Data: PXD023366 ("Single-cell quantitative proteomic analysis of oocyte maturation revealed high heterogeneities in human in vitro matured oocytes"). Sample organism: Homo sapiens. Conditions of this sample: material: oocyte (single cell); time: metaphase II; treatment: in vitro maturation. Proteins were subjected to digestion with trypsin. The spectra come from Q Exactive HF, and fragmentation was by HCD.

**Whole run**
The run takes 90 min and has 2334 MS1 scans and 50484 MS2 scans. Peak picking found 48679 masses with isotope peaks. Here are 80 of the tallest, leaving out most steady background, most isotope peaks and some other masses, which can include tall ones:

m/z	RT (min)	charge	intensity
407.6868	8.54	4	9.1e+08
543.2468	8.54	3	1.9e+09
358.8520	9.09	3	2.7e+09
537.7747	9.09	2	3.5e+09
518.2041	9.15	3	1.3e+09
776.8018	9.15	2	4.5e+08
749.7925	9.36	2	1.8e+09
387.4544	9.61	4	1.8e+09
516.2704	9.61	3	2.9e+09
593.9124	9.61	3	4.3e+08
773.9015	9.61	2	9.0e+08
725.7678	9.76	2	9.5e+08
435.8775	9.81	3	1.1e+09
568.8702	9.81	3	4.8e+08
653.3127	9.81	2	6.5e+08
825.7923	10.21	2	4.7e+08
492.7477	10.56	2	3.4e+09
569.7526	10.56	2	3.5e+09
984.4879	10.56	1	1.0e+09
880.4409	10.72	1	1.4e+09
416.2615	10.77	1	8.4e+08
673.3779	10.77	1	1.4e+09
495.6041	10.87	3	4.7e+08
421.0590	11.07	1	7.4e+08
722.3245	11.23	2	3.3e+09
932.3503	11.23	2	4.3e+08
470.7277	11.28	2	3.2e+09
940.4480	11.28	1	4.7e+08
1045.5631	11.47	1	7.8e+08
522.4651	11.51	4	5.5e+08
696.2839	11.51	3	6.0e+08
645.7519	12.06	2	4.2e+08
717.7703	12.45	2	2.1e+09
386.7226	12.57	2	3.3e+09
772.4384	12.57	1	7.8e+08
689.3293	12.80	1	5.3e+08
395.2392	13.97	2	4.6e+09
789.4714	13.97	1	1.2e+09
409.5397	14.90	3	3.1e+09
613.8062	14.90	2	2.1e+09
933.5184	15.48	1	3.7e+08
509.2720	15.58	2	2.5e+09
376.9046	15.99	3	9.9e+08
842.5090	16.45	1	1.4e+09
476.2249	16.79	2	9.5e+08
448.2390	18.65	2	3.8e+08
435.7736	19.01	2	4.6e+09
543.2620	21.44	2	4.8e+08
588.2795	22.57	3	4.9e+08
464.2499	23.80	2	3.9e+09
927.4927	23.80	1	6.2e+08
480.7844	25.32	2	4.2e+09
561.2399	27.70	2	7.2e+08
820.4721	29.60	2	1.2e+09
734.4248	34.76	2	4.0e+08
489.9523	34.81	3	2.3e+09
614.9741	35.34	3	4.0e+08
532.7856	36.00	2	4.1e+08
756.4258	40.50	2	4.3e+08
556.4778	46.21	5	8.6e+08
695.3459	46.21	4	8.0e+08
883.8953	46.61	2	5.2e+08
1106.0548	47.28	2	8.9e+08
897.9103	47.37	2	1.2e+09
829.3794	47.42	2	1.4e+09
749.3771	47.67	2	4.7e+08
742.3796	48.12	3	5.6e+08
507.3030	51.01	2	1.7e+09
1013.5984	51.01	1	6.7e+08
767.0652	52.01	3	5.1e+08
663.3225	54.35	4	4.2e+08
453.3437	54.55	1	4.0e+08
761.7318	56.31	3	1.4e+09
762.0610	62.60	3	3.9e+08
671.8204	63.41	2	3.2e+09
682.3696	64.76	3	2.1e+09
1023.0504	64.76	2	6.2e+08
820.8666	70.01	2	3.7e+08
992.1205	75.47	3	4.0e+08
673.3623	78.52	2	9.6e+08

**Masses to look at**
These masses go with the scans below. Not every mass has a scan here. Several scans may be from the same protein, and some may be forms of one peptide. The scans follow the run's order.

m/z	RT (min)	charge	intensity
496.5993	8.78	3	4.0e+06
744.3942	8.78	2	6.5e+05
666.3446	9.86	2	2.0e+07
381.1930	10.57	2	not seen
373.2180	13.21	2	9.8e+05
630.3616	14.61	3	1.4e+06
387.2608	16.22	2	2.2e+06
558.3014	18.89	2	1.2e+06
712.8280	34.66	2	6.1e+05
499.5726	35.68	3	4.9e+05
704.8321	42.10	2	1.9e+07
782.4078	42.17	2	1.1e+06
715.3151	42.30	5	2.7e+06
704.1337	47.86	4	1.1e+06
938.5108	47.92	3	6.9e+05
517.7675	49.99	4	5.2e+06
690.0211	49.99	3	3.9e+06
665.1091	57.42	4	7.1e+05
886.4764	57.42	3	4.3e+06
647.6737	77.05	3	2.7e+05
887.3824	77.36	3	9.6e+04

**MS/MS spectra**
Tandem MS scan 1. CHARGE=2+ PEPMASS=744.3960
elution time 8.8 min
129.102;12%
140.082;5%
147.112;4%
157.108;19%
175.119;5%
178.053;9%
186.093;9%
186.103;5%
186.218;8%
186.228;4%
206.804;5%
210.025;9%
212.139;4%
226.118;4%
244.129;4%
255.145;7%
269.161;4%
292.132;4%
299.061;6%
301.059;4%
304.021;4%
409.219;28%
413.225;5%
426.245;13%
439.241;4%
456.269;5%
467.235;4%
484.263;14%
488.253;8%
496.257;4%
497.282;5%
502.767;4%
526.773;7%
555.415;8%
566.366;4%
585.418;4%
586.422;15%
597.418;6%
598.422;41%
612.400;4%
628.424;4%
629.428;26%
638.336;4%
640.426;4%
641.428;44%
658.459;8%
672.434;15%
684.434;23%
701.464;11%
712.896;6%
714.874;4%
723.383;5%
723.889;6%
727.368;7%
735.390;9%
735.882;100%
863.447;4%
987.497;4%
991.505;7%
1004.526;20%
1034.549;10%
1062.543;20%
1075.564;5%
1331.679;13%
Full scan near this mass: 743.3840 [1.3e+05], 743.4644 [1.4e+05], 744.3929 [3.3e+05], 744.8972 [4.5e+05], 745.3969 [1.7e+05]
Explained peaks: 735.882 is precursor-NH3(2+), 409.219 is y4-NH3, 1062.543 is b10, 1004.526 is y10, 157.108 is y1-H2O, 484.263 is b4, 426.245 is y4, 1331.679 is y13, 1034.549 is a10, 735.390 is b7, 255.145 is y2-NH3, 991.505 is b9, 456.269 is a4, 175.119 is y1, 413.225 is b3, 1075.564 is y11, 497.282 is y5, 226.118 is int PQ, 502.767 is y10(2+), 467.235 is b4-NH3, 987.497 is y10-NH3, 863.447 is b8, 638.336 is b6, 496.257 is b9(2+)
Putative peptide: RQQAPGPQQAPGPR (almost certain)
Protein: Y-box-binding protein 2 (YBX2, Q9Y2T7)

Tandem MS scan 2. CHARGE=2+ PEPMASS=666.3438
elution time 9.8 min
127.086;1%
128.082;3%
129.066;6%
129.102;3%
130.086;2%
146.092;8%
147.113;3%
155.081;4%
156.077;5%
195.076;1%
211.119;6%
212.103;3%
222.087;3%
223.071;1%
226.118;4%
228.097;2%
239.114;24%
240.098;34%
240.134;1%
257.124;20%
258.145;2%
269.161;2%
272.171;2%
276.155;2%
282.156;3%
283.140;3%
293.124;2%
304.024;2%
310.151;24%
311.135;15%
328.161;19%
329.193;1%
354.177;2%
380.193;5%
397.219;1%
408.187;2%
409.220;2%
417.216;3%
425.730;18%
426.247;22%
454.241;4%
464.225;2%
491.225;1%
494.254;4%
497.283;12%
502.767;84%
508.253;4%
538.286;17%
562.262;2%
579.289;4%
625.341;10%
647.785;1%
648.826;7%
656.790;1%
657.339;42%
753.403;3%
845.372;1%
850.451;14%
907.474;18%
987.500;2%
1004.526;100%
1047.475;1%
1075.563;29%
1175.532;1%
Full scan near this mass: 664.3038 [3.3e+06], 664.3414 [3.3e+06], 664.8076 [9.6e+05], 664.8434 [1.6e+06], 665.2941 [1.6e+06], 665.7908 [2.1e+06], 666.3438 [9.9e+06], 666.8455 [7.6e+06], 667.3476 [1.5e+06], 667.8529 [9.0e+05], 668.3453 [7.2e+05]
Relative to scan 1, the neutral mass is about 156.10 Da lighter. The peaks in common include scan 1's y4, y5, y10, y10(2+) and y11. Shifted by that mass: scan 1's b3 to 257.124 (b2 here), b4 to 328.161 (b3 here), b7 to 579.289 (b6 here).
Explained peaks: 1004.526 is y10, 502.767 is y10(2+), 657.339 is precursor-H2O(2+), 240.098 is b2-NH3, 1075.563 is y11, 239.114 is b2-H2O, 310.151 is b3-H2O, 426.247 is y4, 257.124 is b2, 328.161 is b3, 907.474 is y9, 425.730 is y8(2+), 538.286 is y11(2+), 311.135 is b3-NH3, 850.451 is y8, 497.283 is y5, 625.341 is y6, 380.193 is int PGPQ, 454.241 is y9(2+), 508.253 is int PGPQQ, 579.289 is b6, 494.254 is y10-NH3(2+), 155.081 is int PG, 226.118 is int PQ, 283.140 is int GPQ, 753.403 is y7, 417.216 is y8-NH3(2+), 409.220 is y4-NH3, 987.500 is y10-NH3, 354.177 is int PQQ, 464.225 is b5-H2O, 562.262 is b6-NH3, 408.187 is b4-NH3, 272.171 is y2, 329.193 is y3, 127.086 is int PG-CO
Putative peptide: QQAPGPQQAPGPR (almost certain)
Protein: Y-box-binding protein 2 (YBX2, Q9Y2T7)

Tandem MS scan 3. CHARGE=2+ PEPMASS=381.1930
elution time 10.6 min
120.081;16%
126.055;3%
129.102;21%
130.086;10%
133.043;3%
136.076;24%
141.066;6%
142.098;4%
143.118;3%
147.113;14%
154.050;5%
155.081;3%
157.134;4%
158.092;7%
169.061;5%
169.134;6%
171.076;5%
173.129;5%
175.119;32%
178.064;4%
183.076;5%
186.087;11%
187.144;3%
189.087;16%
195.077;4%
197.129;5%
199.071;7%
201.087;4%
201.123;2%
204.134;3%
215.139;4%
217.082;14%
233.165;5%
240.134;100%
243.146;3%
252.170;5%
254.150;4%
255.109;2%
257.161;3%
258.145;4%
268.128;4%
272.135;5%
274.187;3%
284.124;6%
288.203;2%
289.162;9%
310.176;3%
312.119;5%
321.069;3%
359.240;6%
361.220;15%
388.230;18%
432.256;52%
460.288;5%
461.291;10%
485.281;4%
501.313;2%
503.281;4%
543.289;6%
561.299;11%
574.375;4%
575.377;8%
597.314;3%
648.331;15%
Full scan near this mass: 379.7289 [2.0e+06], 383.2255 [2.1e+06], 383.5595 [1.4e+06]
Explained peaks: 240.134 is int ASV-H2O, 432.256 is y4, 175.119 is y1, 361.220 is y3, 648.331 is y6, 561.299 is y5, 158.092 is y1-NH3, 543.289 is y5-H2O, 312.119 is b3-H2O, 183.076 is b2-H2O, 258.145 is int ASV, 201.087 is b2, 274.187 is y2, 257.161 is y2-NH3
Putative peptide: [+42.0106]-ASEASVR (almost certain)
Protein: T-cell leukemia/lymphoma protein 1B (TCL1B, O95988)

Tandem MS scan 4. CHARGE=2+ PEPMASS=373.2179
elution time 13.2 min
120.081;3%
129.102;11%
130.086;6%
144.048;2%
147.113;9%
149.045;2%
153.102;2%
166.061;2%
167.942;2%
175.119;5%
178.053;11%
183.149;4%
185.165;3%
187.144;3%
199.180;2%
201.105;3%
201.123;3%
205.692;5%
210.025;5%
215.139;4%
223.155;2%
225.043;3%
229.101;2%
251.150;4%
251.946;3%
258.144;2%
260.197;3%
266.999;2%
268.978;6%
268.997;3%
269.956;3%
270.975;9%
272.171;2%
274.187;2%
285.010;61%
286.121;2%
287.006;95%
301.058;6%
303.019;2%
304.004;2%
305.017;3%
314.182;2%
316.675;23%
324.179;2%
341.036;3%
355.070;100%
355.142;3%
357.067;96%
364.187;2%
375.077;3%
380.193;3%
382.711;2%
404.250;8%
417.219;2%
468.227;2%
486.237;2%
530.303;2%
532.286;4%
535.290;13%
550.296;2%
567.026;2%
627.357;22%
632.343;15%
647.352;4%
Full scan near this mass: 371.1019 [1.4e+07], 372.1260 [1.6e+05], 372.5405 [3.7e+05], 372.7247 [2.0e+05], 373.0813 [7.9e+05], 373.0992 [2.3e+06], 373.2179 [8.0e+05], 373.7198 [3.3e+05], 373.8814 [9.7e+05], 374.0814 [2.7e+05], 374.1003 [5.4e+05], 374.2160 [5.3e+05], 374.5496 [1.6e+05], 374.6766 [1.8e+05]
Explained peaks: 316.675 is y6(2+), 632.343 is y6, 535.290 is y5, 129.102 is y1-H2O, 147.113 is y1, 404.250 is y4, 130.086 is y1-NH3, 183.149 is a2, 260.197 is y2, 468.227 is b5-H2O, 486.237 is b5
Putative peptide: LPMGSIK (highly likely)
Protein: Ubiquitin domain-containing protein UBFD1 (UBFD1, O14562)

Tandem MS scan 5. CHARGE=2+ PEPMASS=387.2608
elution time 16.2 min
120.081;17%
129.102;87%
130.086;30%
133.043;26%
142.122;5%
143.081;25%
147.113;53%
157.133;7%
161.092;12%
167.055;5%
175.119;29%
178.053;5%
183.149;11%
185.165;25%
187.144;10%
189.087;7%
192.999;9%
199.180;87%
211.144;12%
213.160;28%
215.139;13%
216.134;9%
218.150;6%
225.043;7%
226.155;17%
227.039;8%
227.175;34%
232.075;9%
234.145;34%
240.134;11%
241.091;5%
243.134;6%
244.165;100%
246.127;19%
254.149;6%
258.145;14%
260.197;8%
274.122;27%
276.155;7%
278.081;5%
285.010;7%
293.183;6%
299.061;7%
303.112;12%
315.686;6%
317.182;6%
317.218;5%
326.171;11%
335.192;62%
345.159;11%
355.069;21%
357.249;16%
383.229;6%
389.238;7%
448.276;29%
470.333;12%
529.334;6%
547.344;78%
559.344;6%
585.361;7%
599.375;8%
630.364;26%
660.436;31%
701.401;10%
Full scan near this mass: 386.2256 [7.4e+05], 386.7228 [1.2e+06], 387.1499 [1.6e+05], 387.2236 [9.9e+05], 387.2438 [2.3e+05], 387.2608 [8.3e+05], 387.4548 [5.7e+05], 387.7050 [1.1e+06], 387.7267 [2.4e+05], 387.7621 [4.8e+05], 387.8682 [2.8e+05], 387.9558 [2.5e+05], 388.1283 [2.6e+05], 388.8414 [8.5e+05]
Explained peaks: 129.102 is y1-H2O, 199.180 is a2, 547.344 is y5, 335.192 is y3, 147.113 is y1, 234.145 is y2, 227.175 is b2, 130.086 is y1-NH3, 448.276 is y4, 216.134 is y2-H2O, 317.182 is y3-H2O, 529.334 is y5-H2O
Putative peptide: ILVITSK (almost certain)
Protein: DnaJ homolog subfamily A member 4 (DNAJA4, Q8WW22)
Another precursor seems to contribute: AAC[+57.0215]LLPK, 2+, precursor 386.72. Ions: 143.081 is b2, 244.165 is y2, 303.112 is b3, 357.249 is y3, 470.333 is y4, 630.364 is y5, 701.401 is y6

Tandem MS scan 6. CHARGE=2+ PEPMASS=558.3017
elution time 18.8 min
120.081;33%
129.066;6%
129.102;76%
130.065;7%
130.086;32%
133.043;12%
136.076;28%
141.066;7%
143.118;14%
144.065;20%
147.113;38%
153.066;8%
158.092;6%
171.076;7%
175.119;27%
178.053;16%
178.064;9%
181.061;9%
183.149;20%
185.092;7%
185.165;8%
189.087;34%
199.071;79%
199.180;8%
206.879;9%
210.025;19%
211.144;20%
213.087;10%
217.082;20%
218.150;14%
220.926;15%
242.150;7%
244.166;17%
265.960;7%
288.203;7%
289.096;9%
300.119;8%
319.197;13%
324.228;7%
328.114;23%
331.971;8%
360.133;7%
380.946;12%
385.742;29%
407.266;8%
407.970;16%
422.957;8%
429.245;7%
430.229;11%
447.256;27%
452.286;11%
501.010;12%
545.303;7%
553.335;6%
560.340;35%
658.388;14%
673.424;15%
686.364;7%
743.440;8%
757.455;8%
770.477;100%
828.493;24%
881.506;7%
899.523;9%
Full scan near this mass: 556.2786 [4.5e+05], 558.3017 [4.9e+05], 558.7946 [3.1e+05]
Explained peaks: 770.477 is y7, 199.071 is b2-H2O, 129.102 is y1-H2O, 147.113 is y1, 560.340 is y5, 189.087 is a2, 130.086 is y1-NH3, 385.742 is y7(2+), 447.256 is y4, 328.114 is b3-H2O, 217.082 is b2, 183.149 is int PL-CO, 211.144 is int PL, 673.424 is y6, 218.150 is y2, 319.197 is y3, 452.286 is int PLIQ, 430.229 is y4-NH3, 899.523 is y8, 324.228 is int PLI, 429.245 is y4-H2O, 881.506 is y8-H2O, 242.150 is int IQ, 553.335 is int PLIQT
Putative peptide: DTEPLIQTAK (almost certain)
Protein: T-complex protein 1 subunit epsilon (CCT5, P48643)

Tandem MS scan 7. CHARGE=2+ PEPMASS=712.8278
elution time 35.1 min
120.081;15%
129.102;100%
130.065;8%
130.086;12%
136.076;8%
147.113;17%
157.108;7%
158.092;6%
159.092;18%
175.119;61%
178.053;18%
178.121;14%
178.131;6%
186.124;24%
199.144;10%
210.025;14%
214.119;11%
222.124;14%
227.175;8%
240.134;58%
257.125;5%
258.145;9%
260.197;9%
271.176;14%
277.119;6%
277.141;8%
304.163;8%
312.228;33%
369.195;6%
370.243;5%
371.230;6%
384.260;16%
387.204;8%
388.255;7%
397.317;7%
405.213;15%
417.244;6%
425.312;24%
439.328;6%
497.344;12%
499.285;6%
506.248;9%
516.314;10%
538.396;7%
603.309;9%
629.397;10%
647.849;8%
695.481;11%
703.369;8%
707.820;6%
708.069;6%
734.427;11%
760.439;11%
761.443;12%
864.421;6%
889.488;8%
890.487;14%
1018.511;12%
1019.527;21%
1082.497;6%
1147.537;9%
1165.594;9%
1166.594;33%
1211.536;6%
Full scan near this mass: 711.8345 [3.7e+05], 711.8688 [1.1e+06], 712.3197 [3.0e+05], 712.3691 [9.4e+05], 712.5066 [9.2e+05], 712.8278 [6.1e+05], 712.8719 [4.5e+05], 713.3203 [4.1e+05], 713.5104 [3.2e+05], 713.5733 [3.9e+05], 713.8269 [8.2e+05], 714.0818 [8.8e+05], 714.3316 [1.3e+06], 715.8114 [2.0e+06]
Explained peaks: 175.119 is y1, 186.124 is a2, 120.081 is imm. F, 214.119 is b2, 603.309 is y5, 1147.537 is y10-CH4SO, 304.163 is y2, 157.108 is y1-H2O, 864.421 is y7, 1211.536 is y10, 158.092 is y1-NH3, 1082.497 is y9, 417.244 is y3
Putative peptide: NVEAM[+15.9949]NFADIER (almost certain)
Protein: Dihydrolipoyllysine-residue succinyltransferase component of 2-oxoglutarate dehydrogenase complex, mitochondrial (DLST, P36957)
Another precursor seems to contribute: EKFEEMIQQIK, 2+, precursor 711.87. Ions: 147.113 is y1, 258.145 is b2, 260.197 is y2, 388.255 is y3, 405.213 is b3, 516.314 is y4, 629.397 is y5, 760.439 is y6, 1165.594 is y9

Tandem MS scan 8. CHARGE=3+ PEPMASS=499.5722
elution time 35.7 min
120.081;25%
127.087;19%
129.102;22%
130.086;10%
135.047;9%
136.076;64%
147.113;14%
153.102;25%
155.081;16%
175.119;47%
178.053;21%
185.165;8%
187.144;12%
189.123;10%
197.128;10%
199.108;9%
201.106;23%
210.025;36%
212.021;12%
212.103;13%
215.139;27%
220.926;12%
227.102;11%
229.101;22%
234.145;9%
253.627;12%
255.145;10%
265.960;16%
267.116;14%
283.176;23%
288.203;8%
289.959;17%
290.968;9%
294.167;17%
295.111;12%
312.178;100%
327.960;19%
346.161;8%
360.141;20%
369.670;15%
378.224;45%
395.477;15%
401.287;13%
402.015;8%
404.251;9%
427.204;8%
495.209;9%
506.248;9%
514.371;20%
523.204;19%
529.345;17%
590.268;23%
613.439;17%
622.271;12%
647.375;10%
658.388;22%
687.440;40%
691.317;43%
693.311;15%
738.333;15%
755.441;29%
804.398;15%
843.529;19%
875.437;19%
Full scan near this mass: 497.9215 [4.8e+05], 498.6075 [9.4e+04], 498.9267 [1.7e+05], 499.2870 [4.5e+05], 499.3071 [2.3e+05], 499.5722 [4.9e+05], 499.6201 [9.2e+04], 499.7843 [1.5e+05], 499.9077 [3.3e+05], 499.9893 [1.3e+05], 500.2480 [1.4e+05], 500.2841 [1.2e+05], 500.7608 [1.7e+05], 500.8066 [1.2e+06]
Explained peaks: 312.178 is y2, 136.076 is imm. Y, 175.119 is y1, 691.317 is y5, 590.268 is y4, 201.106 is a2, 229.101 is b2, 360.141 is b3, 523.204 is b4, 875.437 is y7, 294.167 is y2-H2O, 804.398 is y6, 693.311 is b6, 622.271 is b5, 495.209 is a4, 346.161 is y5(2+), 427.204 is y3
Putative peptide: PMMYVALTYDHR (almost certain)
Protein: Dihydrolipoyllysine-residue succinyltransferase component of 2-oxoglutarate dehydrogenase complex, mitochondrial (DLST, P36957)

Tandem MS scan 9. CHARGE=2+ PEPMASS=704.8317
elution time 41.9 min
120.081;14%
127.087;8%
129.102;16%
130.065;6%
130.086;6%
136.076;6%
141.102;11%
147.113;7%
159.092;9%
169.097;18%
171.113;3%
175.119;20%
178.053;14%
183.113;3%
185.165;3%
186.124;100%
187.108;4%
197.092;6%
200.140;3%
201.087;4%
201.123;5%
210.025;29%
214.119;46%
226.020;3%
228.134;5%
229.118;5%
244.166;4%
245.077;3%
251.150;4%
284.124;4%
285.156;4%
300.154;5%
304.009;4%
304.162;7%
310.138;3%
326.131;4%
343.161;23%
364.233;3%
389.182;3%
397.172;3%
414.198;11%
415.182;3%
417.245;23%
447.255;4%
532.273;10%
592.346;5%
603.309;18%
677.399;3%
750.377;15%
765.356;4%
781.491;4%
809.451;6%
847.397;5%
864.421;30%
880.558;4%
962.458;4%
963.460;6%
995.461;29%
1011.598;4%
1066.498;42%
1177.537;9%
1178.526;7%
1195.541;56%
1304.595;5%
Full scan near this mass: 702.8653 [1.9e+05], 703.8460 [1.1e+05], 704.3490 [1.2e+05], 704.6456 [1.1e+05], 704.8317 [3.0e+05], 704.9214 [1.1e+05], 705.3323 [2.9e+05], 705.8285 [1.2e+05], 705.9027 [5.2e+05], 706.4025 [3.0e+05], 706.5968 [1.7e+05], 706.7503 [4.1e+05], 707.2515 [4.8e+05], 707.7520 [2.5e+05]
Against scan 7, the neutral mass is about 15.99 Da lighter. The peaks in common include scan 7's b2, y1, y2, y3, y5 and y7. Shifted by that mass: scan 7's y9 to 1066.498, y10 to 1195.541.
Explained peaks: 186.124 is a2, 1195.541 is y10, 214.119 is b2, 1066.498 is y9, 864.421 is y7, 995.461 is y8, 417.245 is y3, 343.161 is b3, 175.119 is y1, 603.309 is y5, 750.377 is y6, 120.081 is imm. F, 414.198 is b4, 532.273 is y4, 1177.537 is y10-H2O, 304.162 is y2, 197.092 is b2-NH3, 847.397 is y7-NH3, 300.154 is int VEA, 229.118 is int VE, 201.123 is int VE-CO, 201.087 is int EA, 326.131 is b3-NH3, 397.172 is b4-NH3
Putative peptide: NVEAMNFADIER (almost certain)
Protein: Dihydrolipoyllysine-residue succinyltransferase component of 2-oxoglutarate dehydrogenase complex, mitochondrial (DLST, P36957)

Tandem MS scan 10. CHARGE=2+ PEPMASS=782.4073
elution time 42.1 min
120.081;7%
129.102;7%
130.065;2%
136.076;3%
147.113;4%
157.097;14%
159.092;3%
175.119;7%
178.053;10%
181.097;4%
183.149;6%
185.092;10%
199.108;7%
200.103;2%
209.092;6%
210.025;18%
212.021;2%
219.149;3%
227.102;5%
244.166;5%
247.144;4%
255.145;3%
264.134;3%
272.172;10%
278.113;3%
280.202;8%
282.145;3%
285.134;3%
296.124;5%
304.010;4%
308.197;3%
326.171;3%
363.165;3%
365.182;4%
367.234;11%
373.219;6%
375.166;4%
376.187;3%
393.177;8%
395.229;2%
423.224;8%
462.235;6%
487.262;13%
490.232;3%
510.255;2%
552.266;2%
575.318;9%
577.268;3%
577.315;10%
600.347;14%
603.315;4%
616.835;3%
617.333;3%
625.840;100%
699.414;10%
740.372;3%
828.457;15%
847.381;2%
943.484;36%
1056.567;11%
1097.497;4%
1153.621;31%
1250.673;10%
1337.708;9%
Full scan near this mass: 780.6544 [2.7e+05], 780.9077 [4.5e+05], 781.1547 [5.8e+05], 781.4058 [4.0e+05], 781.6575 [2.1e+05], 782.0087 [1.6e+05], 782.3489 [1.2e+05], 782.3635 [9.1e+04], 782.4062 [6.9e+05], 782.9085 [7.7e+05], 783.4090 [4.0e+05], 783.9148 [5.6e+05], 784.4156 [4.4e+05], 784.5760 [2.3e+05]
Explained peaks: 625.840 is y11(2+), 943.484 is y8, 1153.621 is y10, 828.457 is y7, 600.347 is y5, 157.097 is int PS-CO, 487.262 is y4, 1056.567 is y9, 1250.673 is y11, 577.315 is y10(2+), 272.172 is y2, 699.414 is y6, 185.092 is int PS, 1337.708 is y12, 393.177 is b4-H2O, 423.224 is int PPID, 175.119 is y1, 199.108 is a2, 373.219 is y3, 209.092 is b2-H2O, 296.124 is b3-H2O, 227.102 is b2, 603.315 is b6-H2O, 255.145 is y2-NH3, 617.333 is y11-NH3(2+), 308.197 is int PPI, 264.134 is int PSP-H2O, 490.232 is b5-H2O, 282.145 is int PSP, 326.171 is int PID, 616.835 is y11-H2O(2+), 847.381 is b8-H2O, 552.266 is int PPIDE, 395.229 is int SPPI
Putative peptide: EPSPPIDEVINTPR (almost certain)
Protein: Importin subunit alpha-7 (KPNA6, O60684)

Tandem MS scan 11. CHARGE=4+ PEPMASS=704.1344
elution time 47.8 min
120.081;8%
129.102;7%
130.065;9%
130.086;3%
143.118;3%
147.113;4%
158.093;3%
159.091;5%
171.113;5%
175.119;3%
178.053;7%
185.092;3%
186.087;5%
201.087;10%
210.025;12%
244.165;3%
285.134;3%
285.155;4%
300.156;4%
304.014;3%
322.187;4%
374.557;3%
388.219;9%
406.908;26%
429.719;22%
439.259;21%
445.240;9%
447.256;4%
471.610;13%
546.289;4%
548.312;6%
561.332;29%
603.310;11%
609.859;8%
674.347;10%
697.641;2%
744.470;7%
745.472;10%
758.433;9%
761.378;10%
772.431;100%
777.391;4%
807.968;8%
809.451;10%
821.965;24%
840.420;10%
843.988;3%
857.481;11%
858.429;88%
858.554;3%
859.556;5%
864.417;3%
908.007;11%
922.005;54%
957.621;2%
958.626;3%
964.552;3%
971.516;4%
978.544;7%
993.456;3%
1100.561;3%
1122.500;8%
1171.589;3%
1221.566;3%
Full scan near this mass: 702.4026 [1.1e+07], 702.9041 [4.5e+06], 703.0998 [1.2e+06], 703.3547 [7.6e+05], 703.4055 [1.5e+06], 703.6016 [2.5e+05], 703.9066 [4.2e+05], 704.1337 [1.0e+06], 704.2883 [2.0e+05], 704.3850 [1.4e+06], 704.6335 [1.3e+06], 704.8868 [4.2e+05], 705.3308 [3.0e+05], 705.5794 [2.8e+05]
Explained peaks: 772.431 is b14(2+), 858.429 is y10, 922.005 is b17(2+), 561.332 is b10(2+), 406.908 is b11(3+), 821.965 is b15(2+), 429.719 is y10(2+), 439.259 is b12(3+), 471.610 is b13(3+), 857.481 is b16(2+), 603.310 is y7, 761.378 is y9, 201.087 is int AE, 840.420 is y10-H2O, 674.347 is y8, 445.240 is y5, 388.219 is y4, 120.081 is imm. F, 609.859 is b11(2+), 129.102 is y1-H2O, 978.544 is b18(2+), 548.312 is b15(3+), 171.113 is int VA, 147.113 is y1, 300.156 is int VAE, 971.516 is y11, 546.289 is y6, 185.092 is int PS, 374.557 is b10(3+), 143.118 is int VA-CO, 1100.561 is y12, 130.086 is y1-NH3, 1171.589 is y13
Putative peptide: RFIPRPPSVAPPPMVAEIPSAGTGPGSK (almost certain)
Protein: Y-box-binding protein 2 (YBX2, Q9Y2T7)

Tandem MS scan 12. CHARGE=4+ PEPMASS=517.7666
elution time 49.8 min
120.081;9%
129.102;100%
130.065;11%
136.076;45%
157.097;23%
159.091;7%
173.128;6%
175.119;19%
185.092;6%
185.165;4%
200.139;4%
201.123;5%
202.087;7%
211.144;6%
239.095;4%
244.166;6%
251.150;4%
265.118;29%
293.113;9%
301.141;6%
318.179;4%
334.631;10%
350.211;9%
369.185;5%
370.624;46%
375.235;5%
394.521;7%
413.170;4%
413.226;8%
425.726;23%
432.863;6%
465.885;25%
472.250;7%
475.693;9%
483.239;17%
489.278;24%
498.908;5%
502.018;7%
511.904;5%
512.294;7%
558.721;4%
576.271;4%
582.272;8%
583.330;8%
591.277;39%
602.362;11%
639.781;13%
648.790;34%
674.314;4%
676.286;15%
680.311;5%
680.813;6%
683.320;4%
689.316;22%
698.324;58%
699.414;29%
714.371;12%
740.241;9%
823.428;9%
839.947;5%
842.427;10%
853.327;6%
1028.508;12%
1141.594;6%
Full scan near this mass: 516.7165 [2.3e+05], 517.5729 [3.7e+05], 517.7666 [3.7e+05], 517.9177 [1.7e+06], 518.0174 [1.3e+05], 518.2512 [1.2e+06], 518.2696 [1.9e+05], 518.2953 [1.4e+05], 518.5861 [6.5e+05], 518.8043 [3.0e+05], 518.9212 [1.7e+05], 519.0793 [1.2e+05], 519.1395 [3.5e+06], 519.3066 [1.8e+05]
Explained peaks: 136.076 is imm. Y, 265.118 is a2, 175.119 is y1, 714.371 is y6, 1028.508 is y8, 842.427 is y7, 293.113 is b2, 413.226 is y3, 583.330 is y5, 512.294 is y4, 159.091 is imm. W, 1141.594 is y9, 839.947 is y14(2+)
Putative peptide: YEPSITVHLWQMAVHTR (almost certain)
Protein: T-cell leukemia/lymphoma protein 1B (TCL1B, O95988)

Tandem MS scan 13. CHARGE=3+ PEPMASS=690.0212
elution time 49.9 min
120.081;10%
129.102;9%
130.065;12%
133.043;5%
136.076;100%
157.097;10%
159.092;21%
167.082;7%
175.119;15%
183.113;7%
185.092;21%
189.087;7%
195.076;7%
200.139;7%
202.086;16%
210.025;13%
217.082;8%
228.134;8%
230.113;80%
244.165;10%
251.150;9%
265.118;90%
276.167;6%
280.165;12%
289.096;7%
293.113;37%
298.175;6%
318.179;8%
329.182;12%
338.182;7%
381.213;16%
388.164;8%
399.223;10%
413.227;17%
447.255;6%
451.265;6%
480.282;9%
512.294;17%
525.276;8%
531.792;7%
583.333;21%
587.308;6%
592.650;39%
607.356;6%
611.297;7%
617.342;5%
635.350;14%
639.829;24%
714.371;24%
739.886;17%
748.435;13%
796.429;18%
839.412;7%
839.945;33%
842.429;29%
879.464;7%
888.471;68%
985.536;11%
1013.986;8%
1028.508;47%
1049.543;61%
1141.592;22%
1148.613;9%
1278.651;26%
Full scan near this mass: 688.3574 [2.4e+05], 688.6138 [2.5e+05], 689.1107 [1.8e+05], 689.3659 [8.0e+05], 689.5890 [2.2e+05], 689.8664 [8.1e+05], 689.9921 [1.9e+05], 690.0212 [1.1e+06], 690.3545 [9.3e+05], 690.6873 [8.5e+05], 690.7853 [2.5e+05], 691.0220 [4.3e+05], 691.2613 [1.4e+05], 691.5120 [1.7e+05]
Same neutral mass as scan 12, in a different charge state and at about the same time. The peaks in common include that scan's y3, y4, y5, y6, y7, y8, y9 and y14(2+).
Explained peaks: 136.076 is imm. Y, 265.118 is a2, 888.471 is y15(2+), 1028.508 is y8, 592.650 is y15(3+), 293.113 is b2, 839.945 is y14(2+), 842.429 is y7, 1278.651 is y10, 639.829 is y10(2+), 714.371 is y6, 1141.592 is y9, 159.092 is imm. W, 583.333 is y5, 185.092 is int PS, 796.429 is y13(2+), 413.227 is y3, 739.886 is y12(2+), 512.294 is y4, 175.119 is y1, 635.350 is int PSITVH, 280.165 is int PSI-H2O, 399.223 is int PSIT, 157.097 is int PS-CO, 251.150 is int HL, 879.464 is y15-H2O(2+), 338.182 is int TVH, 167.082 is int PS-H2O, 451.265 is int ITVH, 276.167 is y2, 298.175 is int PSI
Putative peptide: YEPSITVHLWQMAVHTR (almost certain)
Protein: T-cell leukemia/lymphoma protein 1B (TCL1B, O95988)

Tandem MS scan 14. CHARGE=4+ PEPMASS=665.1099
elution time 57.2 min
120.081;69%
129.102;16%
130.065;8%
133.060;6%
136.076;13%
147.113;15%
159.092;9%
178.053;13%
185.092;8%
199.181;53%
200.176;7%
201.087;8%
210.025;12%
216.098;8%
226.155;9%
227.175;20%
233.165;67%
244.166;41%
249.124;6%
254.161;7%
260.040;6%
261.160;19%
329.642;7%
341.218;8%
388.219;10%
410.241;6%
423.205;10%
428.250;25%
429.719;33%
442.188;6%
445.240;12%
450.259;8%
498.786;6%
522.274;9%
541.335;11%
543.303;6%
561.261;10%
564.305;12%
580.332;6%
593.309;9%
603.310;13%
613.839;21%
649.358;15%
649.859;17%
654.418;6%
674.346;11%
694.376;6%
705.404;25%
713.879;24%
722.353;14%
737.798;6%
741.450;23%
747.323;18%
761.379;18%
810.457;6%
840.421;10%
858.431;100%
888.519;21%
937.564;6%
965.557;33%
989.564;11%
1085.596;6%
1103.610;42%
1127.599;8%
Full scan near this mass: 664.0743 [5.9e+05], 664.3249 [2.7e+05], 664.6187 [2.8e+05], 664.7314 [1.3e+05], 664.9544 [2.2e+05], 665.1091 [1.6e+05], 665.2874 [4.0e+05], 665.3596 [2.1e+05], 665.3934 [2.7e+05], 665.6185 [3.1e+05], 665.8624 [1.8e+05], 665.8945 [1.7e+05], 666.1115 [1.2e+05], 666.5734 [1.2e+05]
Relative to scan 11, this peptide measures about 156.10 Da lighter. The peaks in common include scan 11's y1, y4, y5, y7, y8, y9, y10 and y10(2+). Moved by the same mass, divided by the ion's charge: that scan's b14(2+) to 694.376 (b13(2+) here).
Explained peaks: 858.431 is y10, 120.081 is imm. F, 233.165 is a2, 429.719 is y10(2+), 965.557 is b9, 261.160 is b2, 761.379 is y9, 129.102 is y1-H2O, 147.113 is y1, 603.310 is y7, 445.240 is y5, 674.346 is y8, 840.421 is y10-H2O, 423.205 is int PPPM, 388.219 is y4, 593.309 is int PPPMVA, 522.274 is int PPPMV, 216.098 is int SAG, 937.564 is a9, 694.376 is b13(2+), 580.332 is b11(2+)
Putative peptide: FIPRPPSVAPPPMVAEIPSAGTGPGSK (highly likely)
Protein: Y-box-binding protein 2 (YBX2, Q9Y2T7)
Another precursor seems to contribute: IINTFSILPSPK, 2+, precursor 665.39. Ions: 227.175 is b2, 244.166 is y2, 341.218 is b3, 428.250 is y4, 541.335 is y5, 654.418 is y6, 741.450 is y7, 888.519 is y8, 989.564 is y9, 1103.610 is y10

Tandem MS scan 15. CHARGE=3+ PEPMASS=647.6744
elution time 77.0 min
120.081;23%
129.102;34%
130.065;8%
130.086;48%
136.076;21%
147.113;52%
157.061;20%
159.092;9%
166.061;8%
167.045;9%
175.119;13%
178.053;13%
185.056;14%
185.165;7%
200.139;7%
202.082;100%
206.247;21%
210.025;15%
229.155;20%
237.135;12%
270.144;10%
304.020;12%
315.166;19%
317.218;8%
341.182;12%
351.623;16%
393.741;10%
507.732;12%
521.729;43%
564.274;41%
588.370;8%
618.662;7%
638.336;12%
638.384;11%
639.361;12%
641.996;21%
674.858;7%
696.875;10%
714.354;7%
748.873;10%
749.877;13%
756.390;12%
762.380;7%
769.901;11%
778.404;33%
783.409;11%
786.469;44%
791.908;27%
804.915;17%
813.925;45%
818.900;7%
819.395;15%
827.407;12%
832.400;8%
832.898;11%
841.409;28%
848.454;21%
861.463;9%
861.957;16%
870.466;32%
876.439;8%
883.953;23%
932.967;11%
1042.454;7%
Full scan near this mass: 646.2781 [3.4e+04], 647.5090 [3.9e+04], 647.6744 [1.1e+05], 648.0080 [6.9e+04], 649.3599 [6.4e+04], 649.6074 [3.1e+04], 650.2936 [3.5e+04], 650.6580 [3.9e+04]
Explained peaks: no assignments
Putative peptide: unassigned

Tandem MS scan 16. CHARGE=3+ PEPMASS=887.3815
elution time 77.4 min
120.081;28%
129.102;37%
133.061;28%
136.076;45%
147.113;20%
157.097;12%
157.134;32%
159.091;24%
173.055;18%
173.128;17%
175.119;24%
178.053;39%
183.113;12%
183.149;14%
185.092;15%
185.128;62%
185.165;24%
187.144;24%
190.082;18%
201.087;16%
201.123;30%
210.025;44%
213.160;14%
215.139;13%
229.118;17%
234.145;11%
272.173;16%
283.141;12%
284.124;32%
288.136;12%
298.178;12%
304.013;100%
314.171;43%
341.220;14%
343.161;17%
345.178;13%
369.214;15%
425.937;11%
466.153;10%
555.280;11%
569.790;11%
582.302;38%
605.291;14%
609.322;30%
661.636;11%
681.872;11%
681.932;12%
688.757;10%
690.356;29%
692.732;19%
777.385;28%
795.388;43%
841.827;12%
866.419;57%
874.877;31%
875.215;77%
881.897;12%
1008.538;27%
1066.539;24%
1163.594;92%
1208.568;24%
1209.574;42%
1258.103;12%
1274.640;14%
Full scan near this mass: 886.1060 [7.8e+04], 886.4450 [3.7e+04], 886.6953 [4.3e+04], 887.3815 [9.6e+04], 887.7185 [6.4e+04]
Explained peaks: no assignments
Putative peptide: not identified

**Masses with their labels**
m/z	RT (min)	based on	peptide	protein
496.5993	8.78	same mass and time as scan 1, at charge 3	RQQAPGPQQAPGPR	YBX2
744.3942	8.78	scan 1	RQQAPGPQQAPGPR	YBX2
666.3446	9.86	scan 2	QQAPGPQQAPGPR	YBX2
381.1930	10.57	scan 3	[+42.0106]-ASEASVR	TCL1B
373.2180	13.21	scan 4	LPMGSIK	UBFD1
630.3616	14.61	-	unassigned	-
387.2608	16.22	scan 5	ILVITSK	DNAJA4
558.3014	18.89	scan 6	DTEPLIQTAK	CCT5
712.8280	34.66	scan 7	NVEAM[+15.9949]NFADIER	DLST
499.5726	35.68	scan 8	PMMYVALTYDHR	DLST
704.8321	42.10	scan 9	NVEAMNFADIER	DLST
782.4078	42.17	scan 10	EPSPPIDEVINTPR	KPNA6
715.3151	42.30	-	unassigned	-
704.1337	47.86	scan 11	RFIPRPPSVAPPPMVAEIPSAGTGPGSK	YBX2
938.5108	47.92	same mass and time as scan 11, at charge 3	RFIPRPPSVAPPPMVAEIPSAGTGPGSK	YBX2
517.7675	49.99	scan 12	YEPSITVHLWQMAVHTR	TCL1B
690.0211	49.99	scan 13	YEPSITVHLWQMAVHTR	TCL1B
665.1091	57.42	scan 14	FIPRPPSVAPPPMVAEIPSAGTGPGSK	YBX2
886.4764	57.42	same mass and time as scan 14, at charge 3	FIPRPPSVAPPPMVAEIPSAGTGPGSK	YBX2
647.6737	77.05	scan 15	unassigned	-
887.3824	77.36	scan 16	unassigned	-

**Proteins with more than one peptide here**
- Scans 1, 2, 11 and 14: 4 peptides of Y-box-binding protein 2 (YBX2, Q9Y2T7). These scans cover residues 182-209 and 329-342 of its 364 residues.
- Scans 3, 12 and 13: 2 peptides of T-cell leukemia/lymphoma protein 1B (TCL1B, O95988). These scans cover residues 2-8 and 55-71 of its 128 residues.
- Scans 7, 8 and 9: 2 peptides of Dihydrolipoyllysine-residue succinyltransferase component of 2-oxoglutarate dehydrogenase complex, mitochondrial (DLST, P36957). These scans cover residues 334-345 and 414-425 of its 453 residues.